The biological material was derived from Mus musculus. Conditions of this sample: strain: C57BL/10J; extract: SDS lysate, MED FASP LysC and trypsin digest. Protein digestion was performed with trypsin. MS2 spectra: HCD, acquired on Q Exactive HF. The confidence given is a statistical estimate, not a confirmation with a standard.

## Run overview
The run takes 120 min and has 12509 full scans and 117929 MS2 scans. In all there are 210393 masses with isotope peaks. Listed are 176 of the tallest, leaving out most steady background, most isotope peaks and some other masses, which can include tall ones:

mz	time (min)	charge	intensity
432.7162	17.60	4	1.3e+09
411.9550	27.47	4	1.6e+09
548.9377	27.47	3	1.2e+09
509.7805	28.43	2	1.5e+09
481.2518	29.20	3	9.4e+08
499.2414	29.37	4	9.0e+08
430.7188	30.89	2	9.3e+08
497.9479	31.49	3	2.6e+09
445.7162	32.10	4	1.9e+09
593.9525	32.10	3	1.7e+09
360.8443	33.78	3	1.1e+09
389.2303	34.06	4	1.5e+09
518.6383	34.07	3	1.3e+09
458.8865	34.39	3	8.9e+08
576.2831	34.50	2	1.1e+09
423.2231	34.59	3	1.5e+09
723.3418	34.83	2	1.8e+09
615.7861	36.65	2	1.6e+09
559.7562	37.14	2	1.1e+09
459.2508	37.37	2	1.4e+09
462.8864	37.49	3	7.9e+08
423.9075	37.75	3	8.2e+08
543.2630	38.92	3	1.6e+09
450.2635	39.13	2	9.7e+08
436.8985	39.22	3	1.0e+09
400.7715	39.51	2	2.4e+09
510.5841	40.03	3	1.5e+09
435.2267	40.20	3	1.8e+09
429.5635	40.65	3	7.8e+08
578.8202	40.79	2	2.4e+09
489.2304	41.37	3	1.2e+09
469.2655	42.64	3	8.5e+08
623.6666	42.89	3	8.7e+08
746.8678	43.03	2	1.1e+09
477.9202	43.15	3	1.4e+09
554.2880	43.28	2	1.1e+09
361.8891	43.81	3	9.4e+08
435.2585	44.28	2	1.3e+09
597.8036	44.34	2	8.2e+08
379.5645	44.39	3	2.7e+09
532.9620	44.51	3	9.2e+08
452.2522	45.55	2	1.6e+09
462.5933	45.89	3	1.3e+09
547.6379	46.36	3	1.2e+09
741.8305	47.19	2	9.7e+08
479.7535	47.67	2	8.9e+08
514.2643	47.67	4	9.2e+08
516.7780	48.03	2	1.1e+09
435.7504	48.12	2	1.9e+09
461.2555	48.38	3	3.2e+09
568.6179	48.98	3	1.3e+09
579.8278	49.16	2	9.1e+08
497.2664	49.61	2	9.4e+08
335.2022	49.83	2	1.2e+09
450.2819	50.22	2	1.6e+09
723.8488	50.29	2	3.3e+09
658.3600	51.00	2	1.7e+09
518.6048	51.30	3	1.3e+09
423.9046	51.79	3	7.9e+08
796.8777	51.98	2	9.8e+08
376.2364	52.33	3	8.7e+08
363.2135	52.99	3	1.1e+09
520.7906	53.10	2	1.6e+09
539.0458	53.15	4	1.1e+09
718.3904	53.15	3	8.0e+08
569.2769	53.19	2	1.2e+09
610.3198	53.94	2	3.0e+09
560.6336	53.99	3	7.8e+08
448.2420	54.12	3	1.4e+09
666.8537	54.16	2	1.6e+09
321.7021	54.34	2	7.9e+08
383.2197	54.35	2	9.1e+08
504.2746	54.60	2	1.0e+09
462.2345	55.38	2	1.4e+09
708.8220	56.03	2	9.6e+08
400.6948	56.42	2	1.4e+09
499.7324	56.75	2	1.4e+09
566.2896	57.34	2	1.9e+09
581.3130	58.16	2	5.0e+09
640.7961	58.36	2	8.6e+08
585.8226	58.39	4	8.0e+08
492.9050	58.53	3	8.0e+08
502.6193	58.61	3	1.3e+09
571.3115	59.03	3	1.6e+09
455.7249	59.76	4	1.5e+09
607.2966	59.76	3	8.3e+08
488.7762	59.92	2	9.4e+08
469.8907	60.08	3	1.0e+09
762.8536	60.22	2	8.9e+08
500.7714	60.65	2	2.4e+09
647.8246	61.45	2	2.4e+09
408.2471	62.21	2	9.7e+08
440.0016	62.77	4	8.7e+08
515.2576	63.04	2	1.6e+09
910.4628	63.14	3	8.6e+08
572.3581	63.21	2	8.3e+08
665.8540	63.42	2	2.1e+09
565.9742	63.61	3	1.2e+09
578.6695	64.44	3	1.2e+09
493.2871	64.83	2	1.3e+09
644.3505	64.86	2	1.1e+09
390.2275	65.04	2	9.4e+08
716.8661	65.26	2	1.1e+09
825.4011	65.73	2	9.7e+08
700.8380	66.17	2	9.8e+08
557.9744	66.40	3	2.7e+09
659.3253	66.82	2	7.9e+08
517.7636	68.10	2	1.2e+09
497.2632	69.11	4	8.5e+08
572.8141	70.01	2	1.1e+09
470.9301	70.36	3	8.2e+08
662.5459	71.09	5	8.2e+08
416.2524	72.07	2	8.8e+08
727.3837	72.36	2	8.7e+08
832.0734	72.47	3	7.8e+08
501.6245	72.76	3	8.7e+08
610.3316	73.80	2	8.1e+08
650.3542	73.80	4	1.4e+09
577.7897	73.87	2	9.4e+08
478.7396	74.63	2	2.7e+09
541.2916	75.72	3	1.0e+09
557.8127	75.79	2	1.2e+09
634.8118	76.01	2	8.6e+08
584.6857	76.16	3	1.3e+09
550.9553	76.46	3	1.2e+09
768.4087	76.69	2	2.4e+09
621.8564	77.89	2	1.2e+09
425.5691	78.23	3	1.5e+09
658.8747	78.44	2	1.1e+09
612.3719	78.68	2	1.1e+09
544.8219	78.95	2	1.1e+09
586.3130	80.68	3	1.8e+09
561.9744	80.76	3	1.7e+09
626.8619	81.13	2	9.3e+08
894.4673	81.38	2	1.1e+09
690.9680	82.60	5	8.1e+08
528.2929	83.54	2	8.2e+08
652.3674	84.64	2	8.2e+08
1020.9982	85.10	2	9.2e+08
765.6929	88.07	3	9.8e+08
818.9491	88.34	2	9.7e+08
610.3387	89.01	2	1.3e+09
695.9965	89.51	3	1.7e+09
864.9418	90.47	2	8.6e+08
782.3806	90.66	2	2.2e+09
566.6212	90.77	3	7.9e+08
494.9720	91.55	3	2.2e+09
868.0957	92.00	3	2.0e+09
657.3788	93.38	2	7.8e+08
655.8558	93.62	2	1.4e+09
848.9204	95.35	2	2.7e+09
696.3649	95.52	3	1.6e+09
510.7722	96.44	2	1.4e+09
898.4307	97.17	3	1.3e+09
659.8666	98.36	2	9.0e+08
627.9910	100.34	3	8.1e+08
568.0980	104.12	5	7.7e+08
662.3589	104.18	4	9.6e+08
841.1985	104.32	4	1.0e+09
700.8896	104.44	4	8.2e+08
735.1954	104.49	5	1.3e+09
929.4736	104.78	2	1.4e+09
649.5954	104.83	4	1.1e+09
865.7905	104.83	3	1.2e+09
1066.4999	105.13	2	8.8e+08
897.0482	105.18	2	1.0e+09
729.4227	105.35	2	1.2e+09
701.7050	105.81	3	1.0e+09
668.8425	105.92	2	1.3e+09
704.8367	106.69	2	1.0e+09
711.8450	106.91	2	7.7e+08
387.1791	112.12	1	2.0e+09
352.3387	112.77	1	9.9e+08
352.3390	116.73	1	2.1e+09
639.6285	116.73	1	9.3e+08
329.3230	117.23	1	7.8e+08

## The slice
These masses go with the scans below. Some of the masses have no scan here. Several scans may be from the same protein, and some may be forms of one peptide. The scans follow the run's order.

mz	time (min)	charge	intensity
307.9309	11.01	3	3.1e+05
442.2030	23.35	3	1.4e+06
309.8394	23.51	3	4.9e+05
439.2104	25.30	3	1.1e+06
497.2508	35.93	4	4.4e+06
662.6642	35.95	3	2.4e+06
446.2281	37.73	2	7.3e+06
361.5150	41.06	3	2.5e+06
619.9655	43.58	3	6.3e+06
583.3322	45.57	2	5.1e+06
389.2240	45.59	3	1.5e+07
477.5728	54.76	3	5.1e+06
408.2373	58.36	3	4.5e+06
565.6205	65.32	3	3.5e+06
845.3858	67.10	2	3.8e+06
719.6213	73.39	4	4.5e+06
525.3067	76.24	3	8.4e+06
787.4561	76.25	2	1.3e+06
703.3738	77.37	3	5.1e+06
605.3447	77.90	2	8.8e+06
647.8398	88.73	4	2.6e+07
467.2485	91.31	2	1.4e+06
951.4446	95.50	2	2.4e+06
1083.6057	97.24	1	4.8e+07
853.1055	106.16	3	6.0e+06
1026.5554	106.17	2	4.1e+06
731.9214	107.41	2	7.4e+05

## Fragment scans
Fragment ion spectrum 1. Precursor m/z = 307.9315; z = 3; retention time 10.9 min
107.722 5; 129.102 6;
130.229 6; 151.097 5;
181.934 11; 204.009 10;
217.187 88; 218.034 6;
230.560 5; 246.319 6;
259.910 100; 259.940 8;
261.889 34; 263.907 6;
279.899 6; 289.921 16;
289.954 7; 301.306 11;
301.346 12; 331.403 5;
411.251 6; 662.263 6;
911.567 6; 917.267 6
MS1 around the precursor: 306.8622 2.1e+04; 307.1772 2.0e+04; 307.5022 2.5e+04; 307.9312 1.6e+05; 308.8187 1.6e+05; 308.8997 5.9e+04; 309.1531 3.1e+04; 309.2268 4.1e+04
Explained peaks: none made
Sequence: no peptide assigned

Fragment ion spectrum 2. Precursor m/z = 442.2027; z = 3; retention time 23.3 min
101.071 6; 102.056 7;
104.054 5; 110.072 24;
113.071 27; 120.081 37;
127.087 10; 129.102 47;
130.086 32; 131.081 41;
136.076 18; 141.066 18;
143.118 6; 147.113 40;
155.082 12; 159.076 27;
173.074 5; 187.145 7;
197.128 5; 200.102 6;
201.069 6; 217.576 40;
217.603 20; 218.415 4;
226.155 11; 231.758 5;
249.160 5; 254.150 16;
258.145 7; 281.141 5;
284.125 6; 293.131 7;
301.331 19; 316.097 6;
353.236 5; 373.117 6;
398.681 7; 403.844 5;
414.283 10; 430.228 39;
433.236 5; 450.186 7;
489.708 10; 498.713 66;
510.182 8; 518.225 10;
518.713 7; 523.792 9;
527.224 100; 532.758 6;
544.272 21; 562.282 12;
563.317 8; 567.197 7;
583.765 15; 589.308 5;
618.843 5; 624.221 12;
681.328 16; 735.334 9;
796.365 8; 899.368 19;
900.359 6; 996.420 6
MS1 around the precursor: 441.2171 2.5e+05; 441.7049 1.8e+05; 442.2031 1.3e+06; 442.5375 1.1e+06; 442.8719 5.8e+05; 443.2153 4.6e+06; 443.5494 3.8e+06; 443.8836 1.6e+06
Explained peaks: 147.113 y1; 430.228 y4; 544.272 y5; 681.328 y6; 796.365 y7; 398.681 y7++; 899.368 y8; 450.186 y8++; 996.420 y9; 498.713 y9++; 527.224 y10++; 583.765 y11++; 159.076 b2; 129.102 y1-H2O; 130.086 y1-NH3; 258.145 y2-H2O; 489.708 y9-H2O++; 518.713 y10-NH3++; 141.066 b2-H2O; 254.150 b3-H2O; 131.081 a2; 127.087 internal GP-CO; 155.082 internal GP; 173.074 internal PC-CO; 201.069 internal PC; 284.125 internal PGE; 316.097 internal PCD; 373.117 internal GPCD; 567.197 internal PCDHN; 102.056 Imm-E; 110.072 Imm-H
Sequence: GTLGPCDHNPGEK, probability 0.99
Protein: Calmodulin-regulated spectrin-associated protein 2 (Camsap2, Q8C1B1)

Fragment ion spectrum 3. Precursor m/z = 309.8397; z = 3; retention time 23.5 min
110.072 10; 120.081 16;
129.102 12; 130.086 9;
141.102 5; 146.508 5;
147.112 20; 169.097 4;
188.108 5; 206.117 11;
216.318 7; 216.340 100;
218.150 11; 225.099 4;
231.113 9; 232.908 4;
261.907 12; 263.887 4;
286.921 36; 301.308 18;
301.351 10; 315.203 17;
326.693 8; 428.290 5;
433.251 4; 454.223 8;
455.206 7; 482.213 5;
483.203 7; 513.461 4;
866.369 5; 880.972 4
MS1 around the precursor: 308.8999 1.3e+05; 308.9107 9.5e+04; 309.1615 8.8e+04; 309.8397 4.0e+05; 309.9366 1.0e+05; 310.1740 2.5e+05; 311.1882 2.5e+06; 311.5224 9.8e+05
Explained peaks: 147.112 y1; 218.150 y2; 315.203 y3; 428.290 y4; 326.693 y6++; 129.102 y1-H2O; 130.086 y1-NH3; 482.213 b4-H2O; 483.203 b4-NH3; 110.072 Imm-H; 120.081 Imm-F
Sequence: QFSHIPAK, probability 0.99
Protein: Calmodulin-regulated spectrin-associated protein 2 (Camsap2, Q8C1B1)

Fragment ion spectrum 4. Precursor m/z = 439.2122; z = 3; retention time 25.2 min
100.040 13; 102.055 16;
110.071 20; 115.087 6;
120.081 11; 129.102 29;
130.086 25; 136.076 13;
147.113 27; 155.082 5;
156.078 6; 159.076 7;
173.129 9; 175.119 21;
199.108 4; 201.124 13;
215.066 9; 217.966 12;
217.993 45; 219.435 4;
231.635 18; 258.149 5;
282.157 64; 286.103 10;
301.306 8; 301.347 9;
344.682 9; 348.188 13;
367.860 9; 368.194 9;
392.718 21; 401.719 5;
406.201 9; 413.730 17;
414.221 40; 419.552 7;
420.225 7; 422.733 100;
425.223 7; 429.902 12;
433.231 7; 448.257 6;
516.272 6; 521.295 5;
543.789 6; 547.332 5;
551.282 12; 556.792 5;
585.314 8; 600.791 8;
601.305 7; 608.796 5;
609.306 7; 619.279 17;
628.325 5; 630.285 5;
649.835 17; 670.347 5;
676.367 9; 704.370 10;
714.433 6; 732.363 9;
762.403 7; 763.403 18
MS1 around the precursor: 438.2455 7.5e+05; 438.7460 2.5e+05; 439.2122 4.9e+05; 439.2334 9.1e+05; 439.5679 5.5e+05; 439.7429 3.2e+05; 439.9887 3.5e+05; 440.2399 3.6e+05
Explained peaks: 175.119 y1; 231.635 y3++; 422.733 y6++; 551.282 y9++; 367.860 y9+++; 608.796 y10++; 406.201 y10+++; 100.040 b1; 215.066 b2; 286.103 b3; 413.730 y6-H2O++; 414.221 y6-NH3++; 670.347 internal PREMR; 102.055 Imm-E; 368.194 y9+++ iso1
Sequence: (ac)-GDAADPREMRR, probability 0.95
Protein: Calmodulin-regulated spectrin-associated protein 2 (Camsap2, Q8C1B1)

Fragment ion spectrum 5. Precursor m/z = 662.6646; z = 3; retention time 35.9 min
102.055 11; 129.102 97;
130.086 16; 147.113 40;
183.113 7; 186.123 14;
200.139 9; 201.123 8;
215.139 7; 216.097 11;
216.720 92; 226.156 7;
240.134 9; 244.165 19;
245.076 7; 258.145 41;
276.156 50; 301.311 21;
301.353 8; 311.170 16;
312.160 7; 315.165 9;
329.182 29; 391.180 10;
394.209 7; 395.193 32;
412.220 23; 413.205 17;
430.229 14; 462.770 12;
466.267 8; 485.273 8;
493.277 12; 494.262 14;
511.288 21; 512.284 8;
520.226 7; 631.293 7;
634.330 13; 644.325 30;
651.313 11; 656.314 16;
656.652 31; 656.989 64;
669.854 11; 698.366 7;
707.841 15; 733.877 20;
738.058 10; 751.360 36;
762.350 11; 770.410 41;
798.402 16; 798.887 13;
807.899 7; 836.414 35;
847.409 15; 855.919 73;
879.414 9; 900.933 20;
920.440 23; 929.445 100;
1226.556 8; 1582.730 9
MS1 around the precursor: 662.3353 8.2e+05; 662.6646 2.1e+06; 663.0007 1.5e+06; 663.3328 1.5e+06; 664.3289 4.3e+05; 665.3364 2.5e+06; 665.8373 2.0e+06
Explained peaks: 147.113 y1; 276.156 y2; 391.180 y3; 520.226 y4; 707.841 y13++; 751.360 y14++; 807.899 y15++; 836.414 y16++; 900.933 y17++; 929.445 y18++; 186.123 b2; 315.165 b3; 485.273 b5; 634.330 b12++; 669.854 b13++; 698.366 b14++; 733.877 b15++; 798.402 b16++; 855.919 b17++; 920.440 b18++; 129.102 y1-H2O; 130.086 y1-NH3; 258.145 y2-H2O; 798.887 y15-H2O++; 847.409 b17-NH3++; 656.652 precursor-H2O+++; 656.989 precursor-NH3+++; 183.113 internal IS-H2O; 201.123 internal IS; 245.076 internal ED; 102.055 Imm-E
Sequence: KGEGISPLREEAAGAEDEK, probability 0.99
Protein: Calmodulin-regulated spectrin-associated protein 2 (Camsap2, Q8C1B1)

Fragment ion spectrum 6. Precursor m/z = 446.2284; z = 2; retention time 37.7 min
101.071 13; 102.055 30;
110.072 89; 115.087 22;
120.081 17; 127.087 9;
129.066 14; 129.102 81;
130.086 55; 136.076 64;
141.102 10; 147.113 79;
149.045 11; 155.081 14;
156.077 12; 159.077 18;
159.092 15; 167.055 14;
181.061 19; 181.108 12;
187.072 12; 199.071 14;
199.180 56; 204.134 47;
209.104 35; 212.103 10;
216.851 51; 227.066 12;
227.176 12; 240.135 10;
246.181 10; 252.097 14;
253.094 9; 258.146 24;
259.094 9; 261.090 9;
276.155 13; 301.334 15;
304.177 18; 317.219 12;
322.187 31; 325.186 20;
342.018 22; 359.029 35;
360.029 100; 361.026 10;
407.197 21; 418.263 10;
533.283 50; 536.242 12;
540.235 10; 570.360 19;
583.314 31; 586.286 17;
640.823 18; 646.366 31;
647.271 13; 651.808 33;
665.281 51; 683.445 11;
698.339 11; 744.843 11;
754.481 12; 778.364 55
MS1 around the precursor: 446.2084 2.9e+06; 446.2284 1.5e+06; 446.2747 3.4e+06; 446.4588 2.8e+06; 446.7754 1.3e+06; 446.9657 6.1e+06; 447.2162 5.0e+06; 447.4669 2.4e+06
Explained peaks: 147.113 y1; 276.155 y2; 407.197 y3; 536.242 y4; 665.281 y5; 778.364 y6; 227.176 b2; 129.102 y1-H2O; 130.086 y1-NH3; 258.146 y2-H2O; 647.271 y5-H2O; 199.180 a2; 102.055 Imm-E
Sequence: ILEEMEK, probability 0.98
Protein: Calmodulin-regulated spectrin-associated protein 2 (Camsap2, Q8C1B1) (or a close relative)
Looks chimeric with: HAIPNLVK/2 at m/z 446.27, with 209.104 b2; 246.181 y2; 322.187 b3; 533.283 b5; 570.360 y5; 646.366 b6; 683.445 y6; 754.481 y7

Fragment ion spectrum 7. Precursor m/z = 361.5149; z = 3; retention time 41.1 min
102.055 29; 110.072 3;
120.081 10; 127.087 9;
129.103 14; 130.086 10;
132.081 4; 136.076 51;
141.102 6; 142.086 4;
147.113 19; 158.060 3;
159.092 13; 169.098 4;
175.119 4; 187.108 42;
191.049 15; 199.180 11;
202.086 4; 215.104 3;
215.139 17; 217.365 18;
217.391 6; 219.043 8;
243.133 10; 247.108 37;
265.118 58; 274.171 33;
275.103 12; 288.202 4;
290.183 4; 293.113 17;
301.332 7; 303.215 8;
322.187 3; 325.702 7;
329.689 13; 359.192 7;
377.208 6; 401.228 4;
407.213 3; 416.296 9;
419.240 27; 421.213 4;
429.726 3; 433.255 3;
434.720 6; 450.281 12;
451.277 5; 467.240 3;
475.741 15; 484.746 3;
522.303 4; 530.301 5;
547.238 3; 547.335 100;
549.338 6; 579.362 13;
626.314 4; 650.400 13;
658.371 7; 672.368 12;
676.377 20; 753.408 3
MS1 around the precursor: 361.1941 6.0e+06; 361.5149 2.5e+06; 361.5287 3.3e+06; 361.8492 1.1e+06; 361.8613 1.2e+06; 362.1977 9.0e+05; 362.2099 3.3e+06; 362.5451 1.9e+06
Explained peaks: 147.113 y1; 303.215 y2; 416.296 y3; 579.362 y4; 290.183 y4++; 650.400 y5; 325.702 y5++; 753.408 y6; 377.208 y6++; 434.720 y7++; 215.104 b2; 129.103 y1-H2O; 130.086 y1-NH3; 475.741 y8-NH3++; 187.108 a2; 433.255 internal YLR; 136.076 Imm-Y
Sequence: DVDCAYLRK, probability 0.99
Protein: Keratin, type II cuticular Hb1 (Krt81, Q9ERE2) (or a close relative), a common contaminant

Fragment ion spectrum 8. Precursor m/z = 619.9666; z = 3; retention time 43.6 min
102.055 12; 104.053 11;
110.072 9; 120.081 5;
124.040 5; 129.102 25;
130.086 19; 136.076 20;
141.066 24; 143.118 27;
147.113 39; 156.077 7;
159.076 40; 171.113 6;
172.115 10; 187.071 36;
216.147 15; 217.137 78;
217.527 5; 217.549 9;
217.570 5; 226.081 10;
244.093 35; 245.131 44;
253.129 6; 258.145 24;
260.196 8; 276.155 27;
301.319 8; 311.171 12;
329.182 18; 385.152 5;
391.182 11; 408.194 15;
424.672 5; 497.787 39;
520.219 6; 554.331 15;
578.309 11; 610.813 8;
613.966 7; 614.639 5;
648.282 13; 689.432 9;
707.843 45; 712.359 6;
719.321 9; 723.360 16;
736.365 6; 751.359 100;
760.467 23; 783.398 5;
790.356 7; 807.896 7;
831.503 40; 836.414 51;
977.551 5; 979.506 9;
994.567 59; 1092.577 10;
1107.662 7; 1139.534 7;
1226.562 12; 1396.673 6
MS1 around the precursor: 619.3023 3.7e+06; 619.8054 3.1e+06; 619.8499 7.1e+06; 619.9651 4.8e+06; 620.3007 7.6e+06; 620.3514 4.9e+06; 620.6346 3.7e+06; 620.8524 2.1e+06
Against scan 5, the neutral mass is about 128.09 Da lighter. The peaks in common include scan 5's y1, y2, y3, y4, y13++, y14++, y15++ and y16++. Shifted by that mass: that scan's b3 to 187.071 (b2 here).
Explained peaks: 147.113 y1; 276.155 y2; 391.182 y3; 520.219 y4; 648.282 y6; 719.321 y7; 790.356 y8; 707.843 y13++; 751.359 y14++; 807.896 y15++; 836.414 y16++; 187.071 b2; 244.093 b3; 129.102 y1-H2O; 130.086 y1-NH3; 258.145 y2-H2O; 1396.673 y13-H2O; 226.081 b3-H2O; 159.076 a2; 613.966 precursor-H2O+++; 143.118 internal GI-CO; 171.113 internal GI; 102.055 Imm-E
Sequence: GEGISPLREEAAGAEDEK, probability 0.99
Protein: Calmodulin-regulated spectrin-associated protein 2 (Camsap2, Q8C1B1)
Looks chimeric with: MLYAATRATLK/2 at m/z 619.85, with 245.131 b2; 260.196 y2; 408.194 b3; 689.432 y6; 760.467 y7; 831.503 y8; 979.506 b9; 994.567 y9

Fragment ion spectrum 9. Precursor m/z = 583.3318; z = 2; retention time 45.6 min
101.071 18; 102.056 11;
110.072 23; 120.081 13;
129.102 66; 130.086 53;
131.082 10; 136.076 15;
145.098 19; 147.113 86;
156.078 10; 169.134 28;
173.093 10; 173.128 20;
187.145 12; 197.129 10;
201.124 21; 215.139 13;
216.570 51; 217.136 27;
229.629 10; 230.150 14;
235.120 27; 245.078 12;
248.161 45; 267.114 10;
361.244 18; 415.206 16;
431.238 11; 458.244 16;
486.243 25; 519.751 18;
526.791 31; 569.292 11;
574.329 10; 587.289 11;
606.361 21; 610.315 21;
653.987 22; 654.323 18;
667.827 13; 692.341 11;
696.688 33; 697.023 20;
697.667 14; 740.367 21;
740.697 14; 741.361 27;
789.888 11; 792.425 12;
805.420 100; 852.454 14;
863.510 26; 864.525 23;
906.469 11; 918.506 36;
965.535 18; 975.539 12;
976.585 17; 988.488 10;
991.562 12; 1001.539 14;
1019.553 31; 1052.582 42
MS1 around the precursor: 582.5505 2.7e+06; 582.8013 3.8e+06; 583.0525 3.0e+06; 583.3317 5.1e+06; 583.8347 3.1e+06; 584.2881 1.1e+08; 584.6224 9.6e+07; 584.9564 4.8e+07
Explained peaks: 147.113 y1; 248.161 y2; 361.244 y3; 852.454 y7; 965.535 y8; 1052.582 y9; 526.791 y9++; 201.124 b2; 805.420 b7; 918.506 b8; 1019.553 b9; 129.102 y1-H2O; 130.086 y1-NH3; 230.150 y2-H2O; 1001.539 b9-H2O; 173.128 a2; 991.562 a9; 574.329 precursor-H2O++; 136.076 Imm-Y
Sequence: ISLYRGDITK, probability 0.99
Protein: ADP-ribose glycohydrolase MACROD1 (Macrod1, Q922B1)

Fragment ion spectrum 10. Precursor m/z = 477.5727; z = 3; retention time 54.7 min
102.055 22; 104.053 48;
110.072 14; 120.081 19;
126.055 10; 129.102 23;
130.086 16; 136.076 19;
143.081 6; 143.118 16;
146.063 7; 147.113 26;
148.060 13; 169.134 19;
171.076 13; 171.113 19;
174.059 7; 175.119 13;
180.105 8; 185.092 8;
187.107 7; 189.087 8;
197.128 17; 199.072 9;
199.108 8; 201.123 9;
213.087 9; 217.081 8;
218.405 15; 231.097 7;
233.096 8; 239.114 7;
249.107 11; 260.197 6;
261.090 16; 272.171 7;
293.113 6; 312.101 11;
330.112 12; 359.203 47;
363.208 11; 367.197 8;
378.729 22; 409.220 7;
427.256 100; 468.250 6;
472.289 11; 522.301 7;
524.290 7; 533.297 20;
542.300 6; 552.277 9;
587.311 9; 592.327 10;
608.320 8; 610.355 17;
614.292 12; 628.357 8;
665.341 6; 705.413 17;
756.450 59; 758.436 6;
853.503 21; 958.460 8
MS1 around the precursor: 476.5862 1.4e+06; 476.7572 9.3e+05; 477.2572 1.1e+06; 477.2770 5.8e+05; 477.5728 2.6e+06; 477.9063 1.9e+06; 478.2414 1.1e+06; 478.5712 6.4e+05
Explained peaks: 147.113 y1; 260.197 y2; 756.450 y6; 378.729 y6++; 853.503 y7; 427.256 y7++; 542.300 y9++; 217.081 b2; 129.102 y1-H2O; 130.086 y1-NH3; 533.297 y9-H2O++; 199.072 b2-H2O; 330.112 b3-H2O; 102.055 a1; 189.087 a2; 171.113 internal TP-CO; 199.108 internal TP; 213.087 internal ET-H2O; 231.097 internal ET; 233.096 internal ME-CO; 261.090 internal ME; 104.053 Imm-M
Sequence: ESMETPPGRWLK, probability 0.99
Protein: Calmodulin-regulated spectrin-associated protein 2 (Camsap2, Q8C1B1)

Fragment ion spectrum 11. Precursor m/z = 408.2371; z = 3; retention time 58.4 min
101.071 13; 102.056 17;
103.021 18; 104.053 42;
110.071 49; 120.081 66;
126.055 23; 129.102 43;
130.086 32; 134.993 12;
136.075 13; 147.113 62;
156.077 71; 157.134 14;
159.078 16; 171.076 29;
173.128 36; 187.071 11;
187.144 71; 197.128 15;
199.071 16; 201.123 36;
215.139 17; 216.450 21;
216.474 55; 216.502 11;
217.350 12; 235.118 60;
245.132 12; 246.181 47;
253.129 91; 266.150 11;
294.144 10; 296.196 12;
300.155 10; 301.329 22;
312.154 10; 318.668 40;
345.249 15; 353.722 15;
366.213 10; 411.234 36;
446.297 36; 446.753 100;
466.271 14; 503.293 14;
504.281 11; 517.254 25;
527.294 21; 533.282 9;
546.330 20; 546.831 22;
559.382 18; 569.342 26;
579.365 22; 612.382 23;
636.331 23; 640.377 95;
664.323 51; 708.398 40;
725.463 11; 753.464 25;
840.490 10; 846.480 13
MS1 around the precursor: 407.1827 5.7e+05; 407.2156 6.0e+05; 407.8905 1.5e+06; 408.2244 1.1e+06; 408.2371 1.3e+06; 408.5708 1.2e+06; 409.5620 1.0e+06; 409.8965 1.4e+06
Explained peaks: 147.113 y1; 246.181 y2; 345.249 y3; 173.128 y3++; 446.297 y4; 559.382 y5; 546.330 y10++; 517.254 b5; 664.323 b6; 129.102 y1-H2O; 130.086 y1-NH3; 215.139 y4-NH3++; 636.331 a6; 104.053 Imm-M; 120.081 Imm-F; 546.831 y10++ iso1
Sequence: MGRTAFLTVVK, probability 0.99
Protein: Calmodulin-regulated spectrin-associated protein 2 (Camsap2, Q8C1B1)

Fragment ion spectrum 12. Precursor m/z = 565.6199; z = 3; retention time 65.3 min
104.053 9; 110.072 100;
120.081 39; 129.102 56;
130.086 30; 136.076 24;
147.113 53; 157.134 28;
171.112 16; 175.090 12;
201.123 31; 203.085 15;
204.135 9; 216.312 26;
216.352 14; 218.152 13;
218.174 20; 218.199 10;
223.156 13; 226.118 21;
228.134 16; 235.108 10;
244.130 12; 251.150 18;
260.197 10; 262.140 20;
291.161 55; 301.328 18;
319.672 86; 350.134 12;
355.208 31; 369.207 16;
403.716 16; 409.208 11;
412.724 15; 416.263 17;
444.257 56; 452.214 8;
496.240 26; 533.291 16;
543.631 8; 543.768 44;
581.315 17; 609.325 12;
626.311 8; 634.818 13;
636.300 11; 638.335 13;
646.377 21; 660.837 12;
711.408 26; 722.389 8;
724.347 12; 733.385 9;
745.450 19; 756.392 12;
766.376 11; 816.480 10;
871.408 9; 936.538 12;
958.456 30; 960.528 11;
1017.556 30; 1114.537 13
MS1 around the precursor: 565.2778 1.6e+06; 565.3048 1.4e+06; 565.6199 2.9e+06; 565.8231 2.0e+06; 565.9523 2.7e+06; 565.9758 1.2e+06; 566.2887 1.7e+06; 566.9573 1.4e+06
Explained peaks: 147.113 y1; 262.140 y2; 409.208 y3; 496.240 y4; 609.325 y5; 724.347 y6; 958.456 y8; 1114.537 y10; 626.311 y11++; 444.257 b4; 581.315 b5; 291.161 b5++; 638.335 b6; 319.672 b6++; 369.207 b7++; 412.724 b8++; 543.768 b10++; 129.102 y1-H2O; 130.086 y1-NH3; 244.130 y2-H2O; 403.716 b8-H2O++; 634.818 b12-H2O++; 416.263 a4; 201.123 internal IS; 235.108 internal SF; 350.134 internal SFD; 110.072 Imm-H; 120.081 Imm-F
Sequence: RTSVHGVSFDISFDK, probability 0.99
Protein: Calmodulin-regulated spectrin-associated protein 2 (Camsap2, Q8C1B1)

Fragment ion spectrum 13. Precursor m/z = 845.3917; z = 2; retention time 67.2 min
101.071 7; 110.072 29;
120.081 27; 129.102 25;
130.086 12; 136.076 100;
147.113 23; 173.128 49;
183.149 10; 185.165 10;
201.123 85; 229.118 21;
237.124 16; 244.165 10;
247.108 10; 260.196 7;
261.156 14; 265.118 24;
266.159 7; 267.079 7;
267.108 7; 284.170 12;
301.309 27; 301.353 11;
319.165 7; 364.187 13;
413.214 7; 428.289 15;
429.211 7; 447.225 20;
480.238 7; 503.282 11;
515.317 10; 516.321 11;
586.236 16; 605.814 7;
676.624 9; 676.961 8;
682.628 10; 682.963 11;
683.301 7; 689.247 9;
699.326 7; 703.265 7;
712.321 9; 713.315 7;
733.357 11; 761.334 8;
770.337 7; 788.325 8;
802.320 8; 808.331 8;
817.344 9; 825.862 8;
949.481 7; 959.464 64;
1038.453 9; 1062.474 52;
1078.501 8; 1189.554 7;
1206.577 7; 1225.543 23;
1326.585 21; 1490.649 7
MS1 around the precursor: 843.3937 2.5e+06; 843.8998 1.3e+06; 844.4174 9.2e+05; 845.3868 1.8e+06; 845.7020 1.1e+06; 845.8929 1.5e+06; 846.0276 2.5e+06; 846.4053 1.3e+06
Explained peaks: 147.113 y1; 261.156 y2; 503.282 y4; 959.464 y8; 480.238 y8++; 1062.474 y9; 1225.543 y10; 1326.585 y11; 201.123 b2; 364.187 b3; 129.102 y1-H2O; 130.086 y1-NH3; 447.225 b4-H2O; 173.128 a2; 237.124 internal YT-CO; 247.108 internal YT-H2O; 265.118 internal YT; 267.079 internal YC; 586.236 internal PETEE; 136.076 Imm-Y
Sequence: SLYTYCPETEEINK, probability 0.90
Protein: Calmodulin-regulated spectrin-associated protein 2 (Camsap2, Q8C1B1)

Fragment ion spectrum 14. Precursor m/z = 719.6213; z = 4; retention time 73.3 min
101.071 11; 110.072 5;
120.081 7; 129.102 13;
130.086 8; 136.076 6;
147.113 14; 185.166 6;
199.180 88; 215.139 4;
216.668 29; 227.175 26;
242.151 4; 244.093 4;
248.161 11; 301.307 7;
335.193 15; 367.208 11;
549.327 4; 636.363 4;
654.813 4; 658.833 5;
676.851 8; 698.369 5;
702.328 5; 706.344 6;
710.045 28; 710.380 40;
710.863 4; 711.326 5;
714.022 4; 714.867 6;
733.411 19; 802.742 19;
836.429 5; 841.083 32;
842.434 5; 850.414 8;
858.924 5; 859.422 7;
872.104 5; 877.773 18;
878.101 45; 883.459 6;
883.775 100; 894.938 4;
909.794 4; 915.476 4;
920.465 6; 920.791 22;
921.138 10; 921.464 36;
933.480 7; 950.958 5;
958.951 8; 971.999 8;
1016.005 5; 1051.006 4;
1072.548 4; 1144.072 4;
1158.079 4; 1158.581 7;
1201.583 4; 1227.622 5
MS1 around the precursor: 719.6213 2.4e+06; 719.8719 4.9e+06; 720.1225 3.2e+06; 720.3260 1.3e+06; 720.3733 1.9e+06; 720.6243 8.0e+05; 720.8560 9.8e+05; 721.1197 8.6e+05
Explained peaks: 147.113 y1; 248.161 y2; 335.193 y3; 549.327 y5; 636.363 y6; 733.411 y7; 367.208 y7++; 933.480 y9; 710.045 y20+++; 802.742 y22+++; 841.083 y23+++; 883.775 y24+++; 921.464 y25+++; 227.175 b2; 971.999 b17++; 129.102 y1-H2O; 130.086 y1-NH3; 1158.581 b10-NH3; 199.180 a2; 215.139 internal TI; 242.151 internal LQ; 244.093 internal QD; 101.071 Imm-Q; 136.076 Imm-Y; 710.380 y20+++ iso1
Sequence: LLQDYDLRASNPREALSPCPSTISTK, probability 0.99
Protein: Calmodulin-regulated spectrin-associated protein 2 (Camsap2, Q8C1B1)

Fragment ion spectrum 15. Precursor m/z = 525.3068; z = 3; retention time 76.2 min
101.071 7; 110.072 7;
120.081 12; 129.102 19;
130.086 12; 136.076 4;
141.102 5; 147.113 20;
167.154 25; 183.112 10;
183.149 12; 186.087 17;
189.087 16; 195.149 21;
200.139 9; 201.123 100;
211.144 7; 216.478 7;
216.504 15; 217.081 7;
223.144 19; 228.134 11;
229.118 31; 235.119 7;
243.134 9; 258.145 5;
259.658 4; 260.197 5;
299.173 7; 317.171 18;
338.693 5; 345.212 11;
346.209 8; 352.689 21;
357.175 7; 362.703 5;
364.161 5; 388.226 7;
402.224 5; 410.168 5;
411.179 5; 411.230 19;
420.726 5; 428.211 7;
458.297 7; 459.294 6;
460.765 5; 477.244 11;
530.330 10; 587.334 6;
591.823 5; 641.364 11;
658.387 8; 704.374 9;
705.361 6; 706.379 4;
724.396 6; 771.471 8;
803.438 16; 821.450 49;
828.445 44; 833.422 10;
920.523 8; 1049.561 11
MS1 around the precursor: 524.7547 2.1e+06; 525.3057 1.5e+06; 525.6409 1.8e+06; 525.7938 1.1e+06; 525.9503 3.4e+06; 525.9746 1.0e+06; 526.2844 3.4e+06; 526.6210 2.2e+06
Explained peaks: 147.113 y1; 346.209 y3; 459.294 y4; 530.330 y5; 658.387 y6; 771.471 y7; 211.144 b2; 259.658 b5++; 317.171 b6++; 704.374 b7; 352.689 b7++; 803.438 b8; 402.224 b8++; 129.102 y1-H2O; 130.086 y1-NH3; 258.145 y2-NH3; 641.364 y6-NH3; 183.149 a2; 101.071 Imm-Q; 110.072 Imm-H
Sequence: PLLGHDAVIQALAQK, probability 0.99
Protein: Calmodulin-regulated spectrin-associated protein 2 (Camsap2, Q8C1B1)

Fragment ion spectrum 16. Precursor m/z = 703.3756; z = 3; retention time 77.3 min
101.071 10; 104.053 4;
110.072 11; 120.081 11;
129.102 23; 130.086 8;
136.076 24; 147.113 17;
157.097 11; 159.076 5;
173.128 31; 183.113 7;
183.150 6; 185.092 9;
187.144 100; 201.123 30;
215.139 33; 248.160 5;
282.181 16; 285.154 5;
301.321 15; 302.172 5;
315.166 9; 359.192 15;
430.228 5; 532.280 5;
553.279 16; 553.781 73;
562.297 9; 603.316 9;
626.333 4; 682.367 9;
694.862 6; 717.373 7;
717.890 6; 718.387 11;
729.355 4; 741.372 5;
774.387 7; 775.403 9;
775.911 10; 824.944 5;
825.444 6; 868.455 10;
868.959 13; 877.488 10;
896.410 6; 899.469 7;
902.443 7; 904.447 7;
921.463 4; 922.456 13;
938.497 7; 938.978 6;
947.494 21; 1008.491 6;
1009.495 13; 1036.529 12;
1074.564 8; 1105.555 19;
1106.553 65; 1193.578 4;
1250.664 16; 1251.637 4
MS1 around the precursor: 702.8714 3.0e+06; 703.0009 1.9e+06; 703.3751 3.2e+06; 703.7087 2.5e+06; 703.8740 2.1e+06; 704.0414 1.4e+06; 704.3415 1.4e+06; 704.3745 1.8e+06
Explained peaks: 147.113 y1; 248.160 y2; 562.297 y4; 899.469 y7; 1036.529 y8; 1250.664 y10; 682.367 y11++; 717.890 y12++; 775.403 y13++; 824.944 y14++; 868.455 y15++; 947.494 y17++; 215.139 b2; 302.172 b3; 717.373 b14++; 129.102 y1-H2O; 130.086 y1-NH3; 359.192 y3-NH3; 938.497 y17-H2O++; 938.978 y17-NH3++; 922.456 b17-NH3++; 187.144 a2; 101.071 Imm-Q; 110.072 Imm-H; 775.911 y13++ iso1; 825.444 y14++ iso1; 868.959 y15++ iso1
Sequence: TLSASVDAITIHSHLWQTK, probability 0.99
Protein: Calmodulin-regulated spectrin-associated protein 2 (Camsap2, Q8C1B1)

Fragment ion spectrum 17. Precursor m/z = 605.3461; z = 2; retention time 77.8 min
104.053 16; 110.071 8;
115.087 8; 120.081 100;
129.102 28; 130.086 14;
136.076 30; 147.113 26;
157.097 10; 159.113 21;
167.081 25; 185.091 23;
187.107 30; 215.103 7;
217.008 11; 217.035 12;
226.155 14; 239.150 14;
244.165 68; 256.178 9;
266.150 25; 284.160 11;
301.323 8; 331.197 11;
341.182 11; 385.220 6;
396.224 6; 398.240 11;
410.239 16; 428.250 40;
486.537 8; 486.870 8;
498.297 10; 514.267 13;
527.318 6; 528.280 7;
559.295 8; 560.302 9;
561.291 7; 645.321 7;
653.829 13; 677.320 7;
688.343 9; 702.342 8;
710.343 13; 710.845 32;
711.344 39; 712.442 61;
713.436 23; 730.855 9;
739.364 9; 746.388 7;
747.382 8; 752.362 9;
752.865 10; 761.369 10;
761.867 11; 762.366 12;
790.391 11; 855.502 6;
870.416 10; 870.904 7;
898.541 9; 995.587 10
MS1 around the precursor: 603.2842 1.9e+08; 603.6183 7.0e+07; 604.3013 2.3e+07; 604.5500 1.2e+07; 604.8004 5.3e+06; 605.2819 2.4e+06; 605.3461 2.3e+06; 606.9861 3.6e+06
Explained peaks: 147.113 y1; 712.442 y7; 898.541 y9; 995.587 y10; 498.297 y10++; 215.103 b2; 129.102 y1-H2O; 130.086 y1-NH3; 385.220 y4-H2O; 187.107 a2; 284.160 a3
Sequence: DVPSVPVLNAAK, probability 0.90
Protein: Calmodulin-regulated spectrin-associated protein 2 (Camsap2, Q8C1B1)

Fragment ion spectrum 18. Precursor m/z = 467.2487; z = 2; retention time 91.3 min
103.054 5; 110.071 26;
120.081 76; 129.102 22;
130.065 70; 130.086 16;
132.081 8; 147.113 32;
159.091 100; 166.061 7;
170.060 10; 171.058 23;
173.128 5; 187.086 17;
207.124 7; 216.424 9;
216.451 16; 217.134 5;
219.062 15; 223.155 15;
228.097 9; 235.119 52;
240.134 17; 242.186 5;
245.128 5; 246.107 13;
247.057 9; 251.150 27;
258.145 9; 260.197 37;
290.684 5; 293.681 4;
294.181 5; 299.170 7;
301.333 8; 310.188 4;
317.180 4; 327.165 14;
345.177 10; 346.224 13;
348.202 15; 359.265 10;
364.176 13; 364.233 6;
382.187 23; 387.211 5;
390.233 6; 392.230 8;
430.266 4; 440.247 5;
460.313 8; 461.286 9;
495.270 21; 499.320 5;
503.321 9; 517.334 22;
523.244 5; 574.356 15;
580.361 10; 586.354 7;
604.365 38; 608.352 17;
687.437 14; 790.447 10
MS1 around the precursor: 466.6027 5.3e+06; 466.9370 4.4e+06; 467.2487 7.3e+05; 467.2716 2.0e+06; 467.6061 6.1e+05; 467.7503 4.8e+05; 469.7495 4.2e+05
Explained peaks: none made
Sequence: unassigned
Several fragments fit a peptide of similar m/z: FPHLLWSGTVLK/3 at m/z 466.60, with 147.113 y1; 245.128 b2; 260.197 y2; 359.265 y3; 382.187 b3; 460.313 y4; 495.270 b4; 517.334 y5; 604.365 y6; 608.352 b5; 790.447 y7

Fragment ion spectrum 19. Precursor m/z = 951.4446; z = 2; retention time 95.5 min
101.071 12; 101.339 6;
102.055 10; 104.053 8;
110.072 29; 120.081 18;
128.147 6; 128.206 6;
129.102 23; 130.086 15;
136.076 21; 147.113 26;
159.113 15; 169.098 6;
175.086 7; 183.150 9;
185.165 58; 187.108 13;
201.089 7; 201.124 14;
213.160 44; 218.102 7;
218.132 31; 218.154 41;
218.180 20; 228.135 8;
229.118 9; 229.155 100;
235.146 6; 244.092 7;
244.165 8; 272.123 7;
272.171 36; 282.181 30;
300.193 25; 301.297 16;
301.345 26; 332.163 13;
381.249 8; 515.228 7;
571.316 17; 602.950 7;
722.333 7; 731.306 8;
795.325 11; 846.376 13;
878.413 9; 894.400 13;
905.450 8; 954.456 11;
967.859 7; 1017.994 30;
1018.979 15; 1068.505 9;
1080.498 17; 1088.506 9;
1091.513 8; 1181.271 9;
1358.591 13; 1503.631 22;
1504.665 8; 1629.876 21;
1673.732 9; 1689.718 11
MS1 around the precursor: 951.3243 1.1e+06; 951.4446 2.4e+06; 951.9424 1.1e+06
Explained peaks: 229.155 y2; 332.163 y3; 846.376 y7; 1088.506 y9; 1503.631 y13; 1689.718 y15; 213.160 b2; 300.193 b3; 571.316 b6; 1673.732 b15; 282.181 b3-H2O; 381.249 b4-H2O; 185.165 a2; 272.123 internal VGD; 101.071 Imm-Q; 102.055 Imm-E; 110.072 Imm-H; 136.076 Imm-Y
Sequence: IVSVGDDQEIHVYDCPI, probability 0.90
Protein: Superkiller complex protein 8 (Skic8, Q9ERF3)

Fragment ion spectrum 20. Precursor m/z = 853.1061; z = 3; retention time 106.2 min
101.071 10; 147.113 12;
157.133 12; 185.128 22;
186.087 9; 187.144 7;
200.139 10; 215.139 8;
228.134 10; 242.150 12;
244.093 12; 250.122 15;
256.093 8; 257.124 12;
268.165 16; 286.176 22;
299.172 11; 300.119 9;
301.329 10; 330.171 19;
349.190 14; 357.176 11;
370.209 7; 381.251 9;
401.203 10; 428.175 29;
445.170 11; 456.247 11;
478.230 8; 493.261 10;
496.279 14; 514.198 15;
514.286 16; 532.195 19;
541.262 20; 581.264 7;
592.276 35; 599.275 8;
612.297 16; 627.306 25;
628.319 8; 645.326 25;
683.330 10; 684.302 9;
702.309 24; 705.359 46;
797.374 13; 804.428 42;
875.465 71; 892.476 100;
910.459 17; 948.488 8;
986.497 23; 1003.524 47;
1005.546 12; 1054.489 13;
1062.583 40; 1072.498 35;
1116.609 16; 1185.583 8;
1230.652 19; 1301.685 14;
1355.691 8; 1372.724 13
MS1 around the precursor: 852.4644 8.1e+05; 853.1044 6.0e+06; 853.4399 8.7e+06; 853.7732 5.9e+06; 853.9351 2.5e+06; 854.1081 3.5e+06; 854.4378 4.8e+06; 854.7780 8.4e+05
Explained peaks: 147.113 y1; 250.122 y2; 349.190 y3; 478.230 y4; 592.276 y5; 705.359 y6; 804.428 y7; 875.465 y8; 1003.524 y9; 1116.609 y10; 1230.652 y11; 1301.685 y12; 1372.724 y13; 185.128 b2; 286.176 b3; 514.286 b5; 645.326 b6; 1072.498 b10; 1185.583 b11; 986.497 y9-NH3; 493.261 y9-H2O++; 1355.691 y13-NH3; 948.488 y18-NH3++; 268.165 b3-H2O; 381.251 b4-H2O; 496.279 b5-H2O; 1054.489 b10-H2O; 157.133 a2; 186.087 internal AN; 187.144 internal TL-CO; 200.139 internal NL-CO; 215.139 internal TL; 228.134 internal NL; 242.150 internal QI; 244.093 internal DQ; 257.124 internal AAN; 299.172 internal ANL; 300.119 internal PSD; 357.176 internal DQI; 370.209 internal IAAN; 401.203 internal ATLD; 428.175 internal PSDQ; 456.247 internal VINE; 541.262 internal PSDQI; 612.297 internal PSDQIA; 101.071 Imm-Q
Sequence: IATLDMPSDQIAANLQAVINEVCK, probability 0.99
Protein: Large ribosomal subunit protein uL1m (Mrpl1, Q99N96)

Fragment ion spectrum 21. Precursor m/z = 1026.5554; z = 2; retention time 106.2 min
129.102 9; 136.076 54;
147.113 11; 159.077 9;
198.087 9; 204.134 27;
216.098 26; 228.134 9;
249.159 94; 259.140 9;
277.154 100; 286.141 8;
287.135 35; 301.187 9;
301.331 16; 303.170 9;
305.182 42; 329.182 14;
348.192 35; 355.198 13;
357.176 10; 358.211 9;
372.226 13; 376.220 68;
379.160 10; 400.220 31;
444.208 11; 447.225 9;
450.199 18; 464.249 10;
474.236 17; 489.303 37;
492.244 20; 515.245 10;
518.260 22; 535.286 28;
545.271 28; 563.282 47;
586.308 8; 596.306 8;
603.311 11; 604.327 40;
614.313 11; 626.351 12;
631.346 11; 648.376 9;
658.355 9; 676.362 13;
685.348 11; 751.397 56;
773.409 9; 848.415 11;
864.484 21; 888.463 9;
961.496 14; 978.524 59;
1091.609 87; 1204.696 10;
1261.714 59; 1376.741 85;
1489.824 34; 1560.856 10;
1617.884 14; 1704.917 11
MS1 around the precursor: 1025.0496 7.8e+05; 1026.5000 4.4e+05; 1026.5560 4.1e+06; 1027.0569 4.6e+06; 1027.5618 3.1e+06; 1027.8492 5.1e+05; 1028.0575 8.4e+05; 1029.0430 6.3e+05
Explained peaks: 147.113 y1; 204.134 y2; 305.182 y3; 376.220 y4; 489.303 y5; 604.327 y6; 751.397 y7; 864.484 y8; 978.524 y9; 1091.609 y10; 1204.696 y11; 1261.714 y12; 1376.741 y13; 1489.824 y14; 1560.856 y15; 1617.884 y16; 1704.917 y17; 277.154 b2; 348.192 b3; 492.244 b5; 563.282 b6; 676.362 b7; 848.415 b9; 961.496 b10; 129.102 y1-H2O; 358.211 y4-H2O; 474.236 b5-H2O; 545.271 b6-H2O; 658.355 b7-H2O; 249.159 a2; 464.249 a5; 535.286 a6; 159.077 internal AS; 198.087 internal ASG-H2O; 216.098 internal ASG; 228.134 internal IN; 286.141 internal IDG; 287.135 internal ASGA; 329.182 internal LASG; 357.176 internal GAID; 447.225 internal FDIA; 136.076 Imm-Y
Sequence: YLASGAIDGIINIFDIATGK, probability 0.99
Protein: Superkiller complex protein 8 (Skic8, Q9ERF3)

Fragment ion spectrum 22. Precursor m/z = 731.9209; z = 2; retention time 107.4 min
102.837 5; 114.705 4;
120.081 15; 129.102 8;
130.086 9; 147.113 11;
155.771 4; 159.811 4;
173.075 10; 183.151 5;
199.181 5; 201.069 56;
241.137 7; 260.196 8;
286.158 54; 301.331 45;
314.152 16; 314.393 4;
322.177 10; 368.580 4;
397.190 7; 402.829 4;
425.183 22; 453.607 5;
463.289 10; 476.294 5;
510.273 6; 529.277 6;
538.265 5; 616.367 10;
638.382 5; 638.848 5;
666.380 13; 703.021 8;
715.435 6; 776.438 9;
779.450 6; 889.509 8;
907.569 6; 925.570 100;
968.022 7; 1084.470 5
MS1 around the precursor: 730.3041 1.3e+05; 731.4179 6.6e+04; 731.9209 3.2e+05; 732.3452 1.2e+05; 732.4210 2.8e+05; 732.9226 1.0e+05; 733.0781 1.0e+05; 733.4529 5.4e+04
Explained peaks: 147.113 y1; 260.196 y2; 616.367 y5; 715.435 y6; 925.570 y8; 463.289 y8++; 322.177 b3; 425.183 b4; 538.265 b5; 129.102 y1-H2O; 130.086 y1-NH3; 907.569 y8-H2O; 397.190 a4; 510.273 a5; 314.152 internal LPC; 666.380 internal PLVENL
Sequence: (pyro)-QLPCIPLVENLLK, probability 0.99
Protein: Calmodulin-regulated spectrin-associated protein 2 (Camsap2, Q8C1B1)

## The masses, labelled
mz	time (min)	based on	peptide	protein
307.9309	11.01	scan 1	no label	-
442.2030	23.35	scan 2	GTLGPCDHNPGEK	Camsap2
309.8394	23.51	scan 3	QFSHIPAK	Camsap2
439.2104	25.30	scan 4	(ac)-GDAADPREMRR	Camsap2
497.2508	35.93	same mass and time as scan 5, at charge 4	KGEGISPLREEAAGAEDEK	Camsap2
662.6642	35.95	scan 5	KGEGISPLREEAAGAEDEK	Camsap2
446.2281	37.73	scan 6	ILEEMEK	Camsap2 (or a close relative)
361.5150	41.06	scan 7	DVDCAYLRK	Krt81 (or a close relative), a contaminant
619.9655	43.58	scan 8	GEGISPLREEAAGAEDEK	Camsap2
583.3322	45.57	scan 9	ISLYRGDITK	Macrod1
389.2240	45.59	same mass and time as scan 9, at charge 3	ISLYRGDITK	Macrod1
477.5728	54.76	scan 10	ESMETPPGRWLK	Camsap2
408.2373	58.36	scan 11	MGRTAFLTVVK	Camsap2
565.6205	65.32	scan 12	RTSVHGVSFDISFDK	Camsap2
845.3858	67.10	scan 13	SLYTYCPETEEINK	Camsap2
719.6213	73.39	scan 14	LLQDYDLRASNPREALSPCPSTISTK	Camsap2
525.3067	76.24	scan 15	PLLGHDAVIQALAQK	Camsap2
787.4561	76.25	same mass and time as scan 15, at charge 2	PLLGHDAVIQALAQK	Camsap2
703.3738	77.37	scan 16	TLSASVDAITIHSHLWQTK	Camsap2
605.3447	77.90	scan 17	DVPSVPVLNAAK	Camsap2
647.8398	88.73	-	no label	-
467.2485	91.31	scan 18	no label	-
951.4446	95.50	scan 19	IVSVGDDQEIHVYDCPI	Skic8
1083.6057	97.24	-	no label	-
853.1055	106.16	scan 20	IATLDMPSDQIAANLQAVINEVCK	Mrpl1
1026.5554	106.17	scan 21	YLASGAIDGIINIFDIATGK	Skic8
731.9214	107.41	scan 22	(pyro)-QLPCIPLVENLLK	Camsap2

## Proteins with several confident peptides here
- Scans 2, 3, 4, 5, 6, 8, 10, 11, 12, 13, 14, 15, 16, 17 and 22: 15 peptides of Calmodulin-regulated spectrin-associated protein 2 (Camsap2, Q8C1B1). These scans cover residues 2-12, 96-110, 227-239, 346-357, 407-421, 631-656, 767-777, 779-797, 824-835, 1031-1043, 1358-1364, 1383-1396 and 1422-1448 of its 1461 residues. 1 of the peptides could also come from a close relative.
- Scans 19 and 21: 2 peptides of Superkiller complex protein 8 (Skic8, Q9ERF3). These scans cover residues 162-181 and 289-305 of its 305 residues.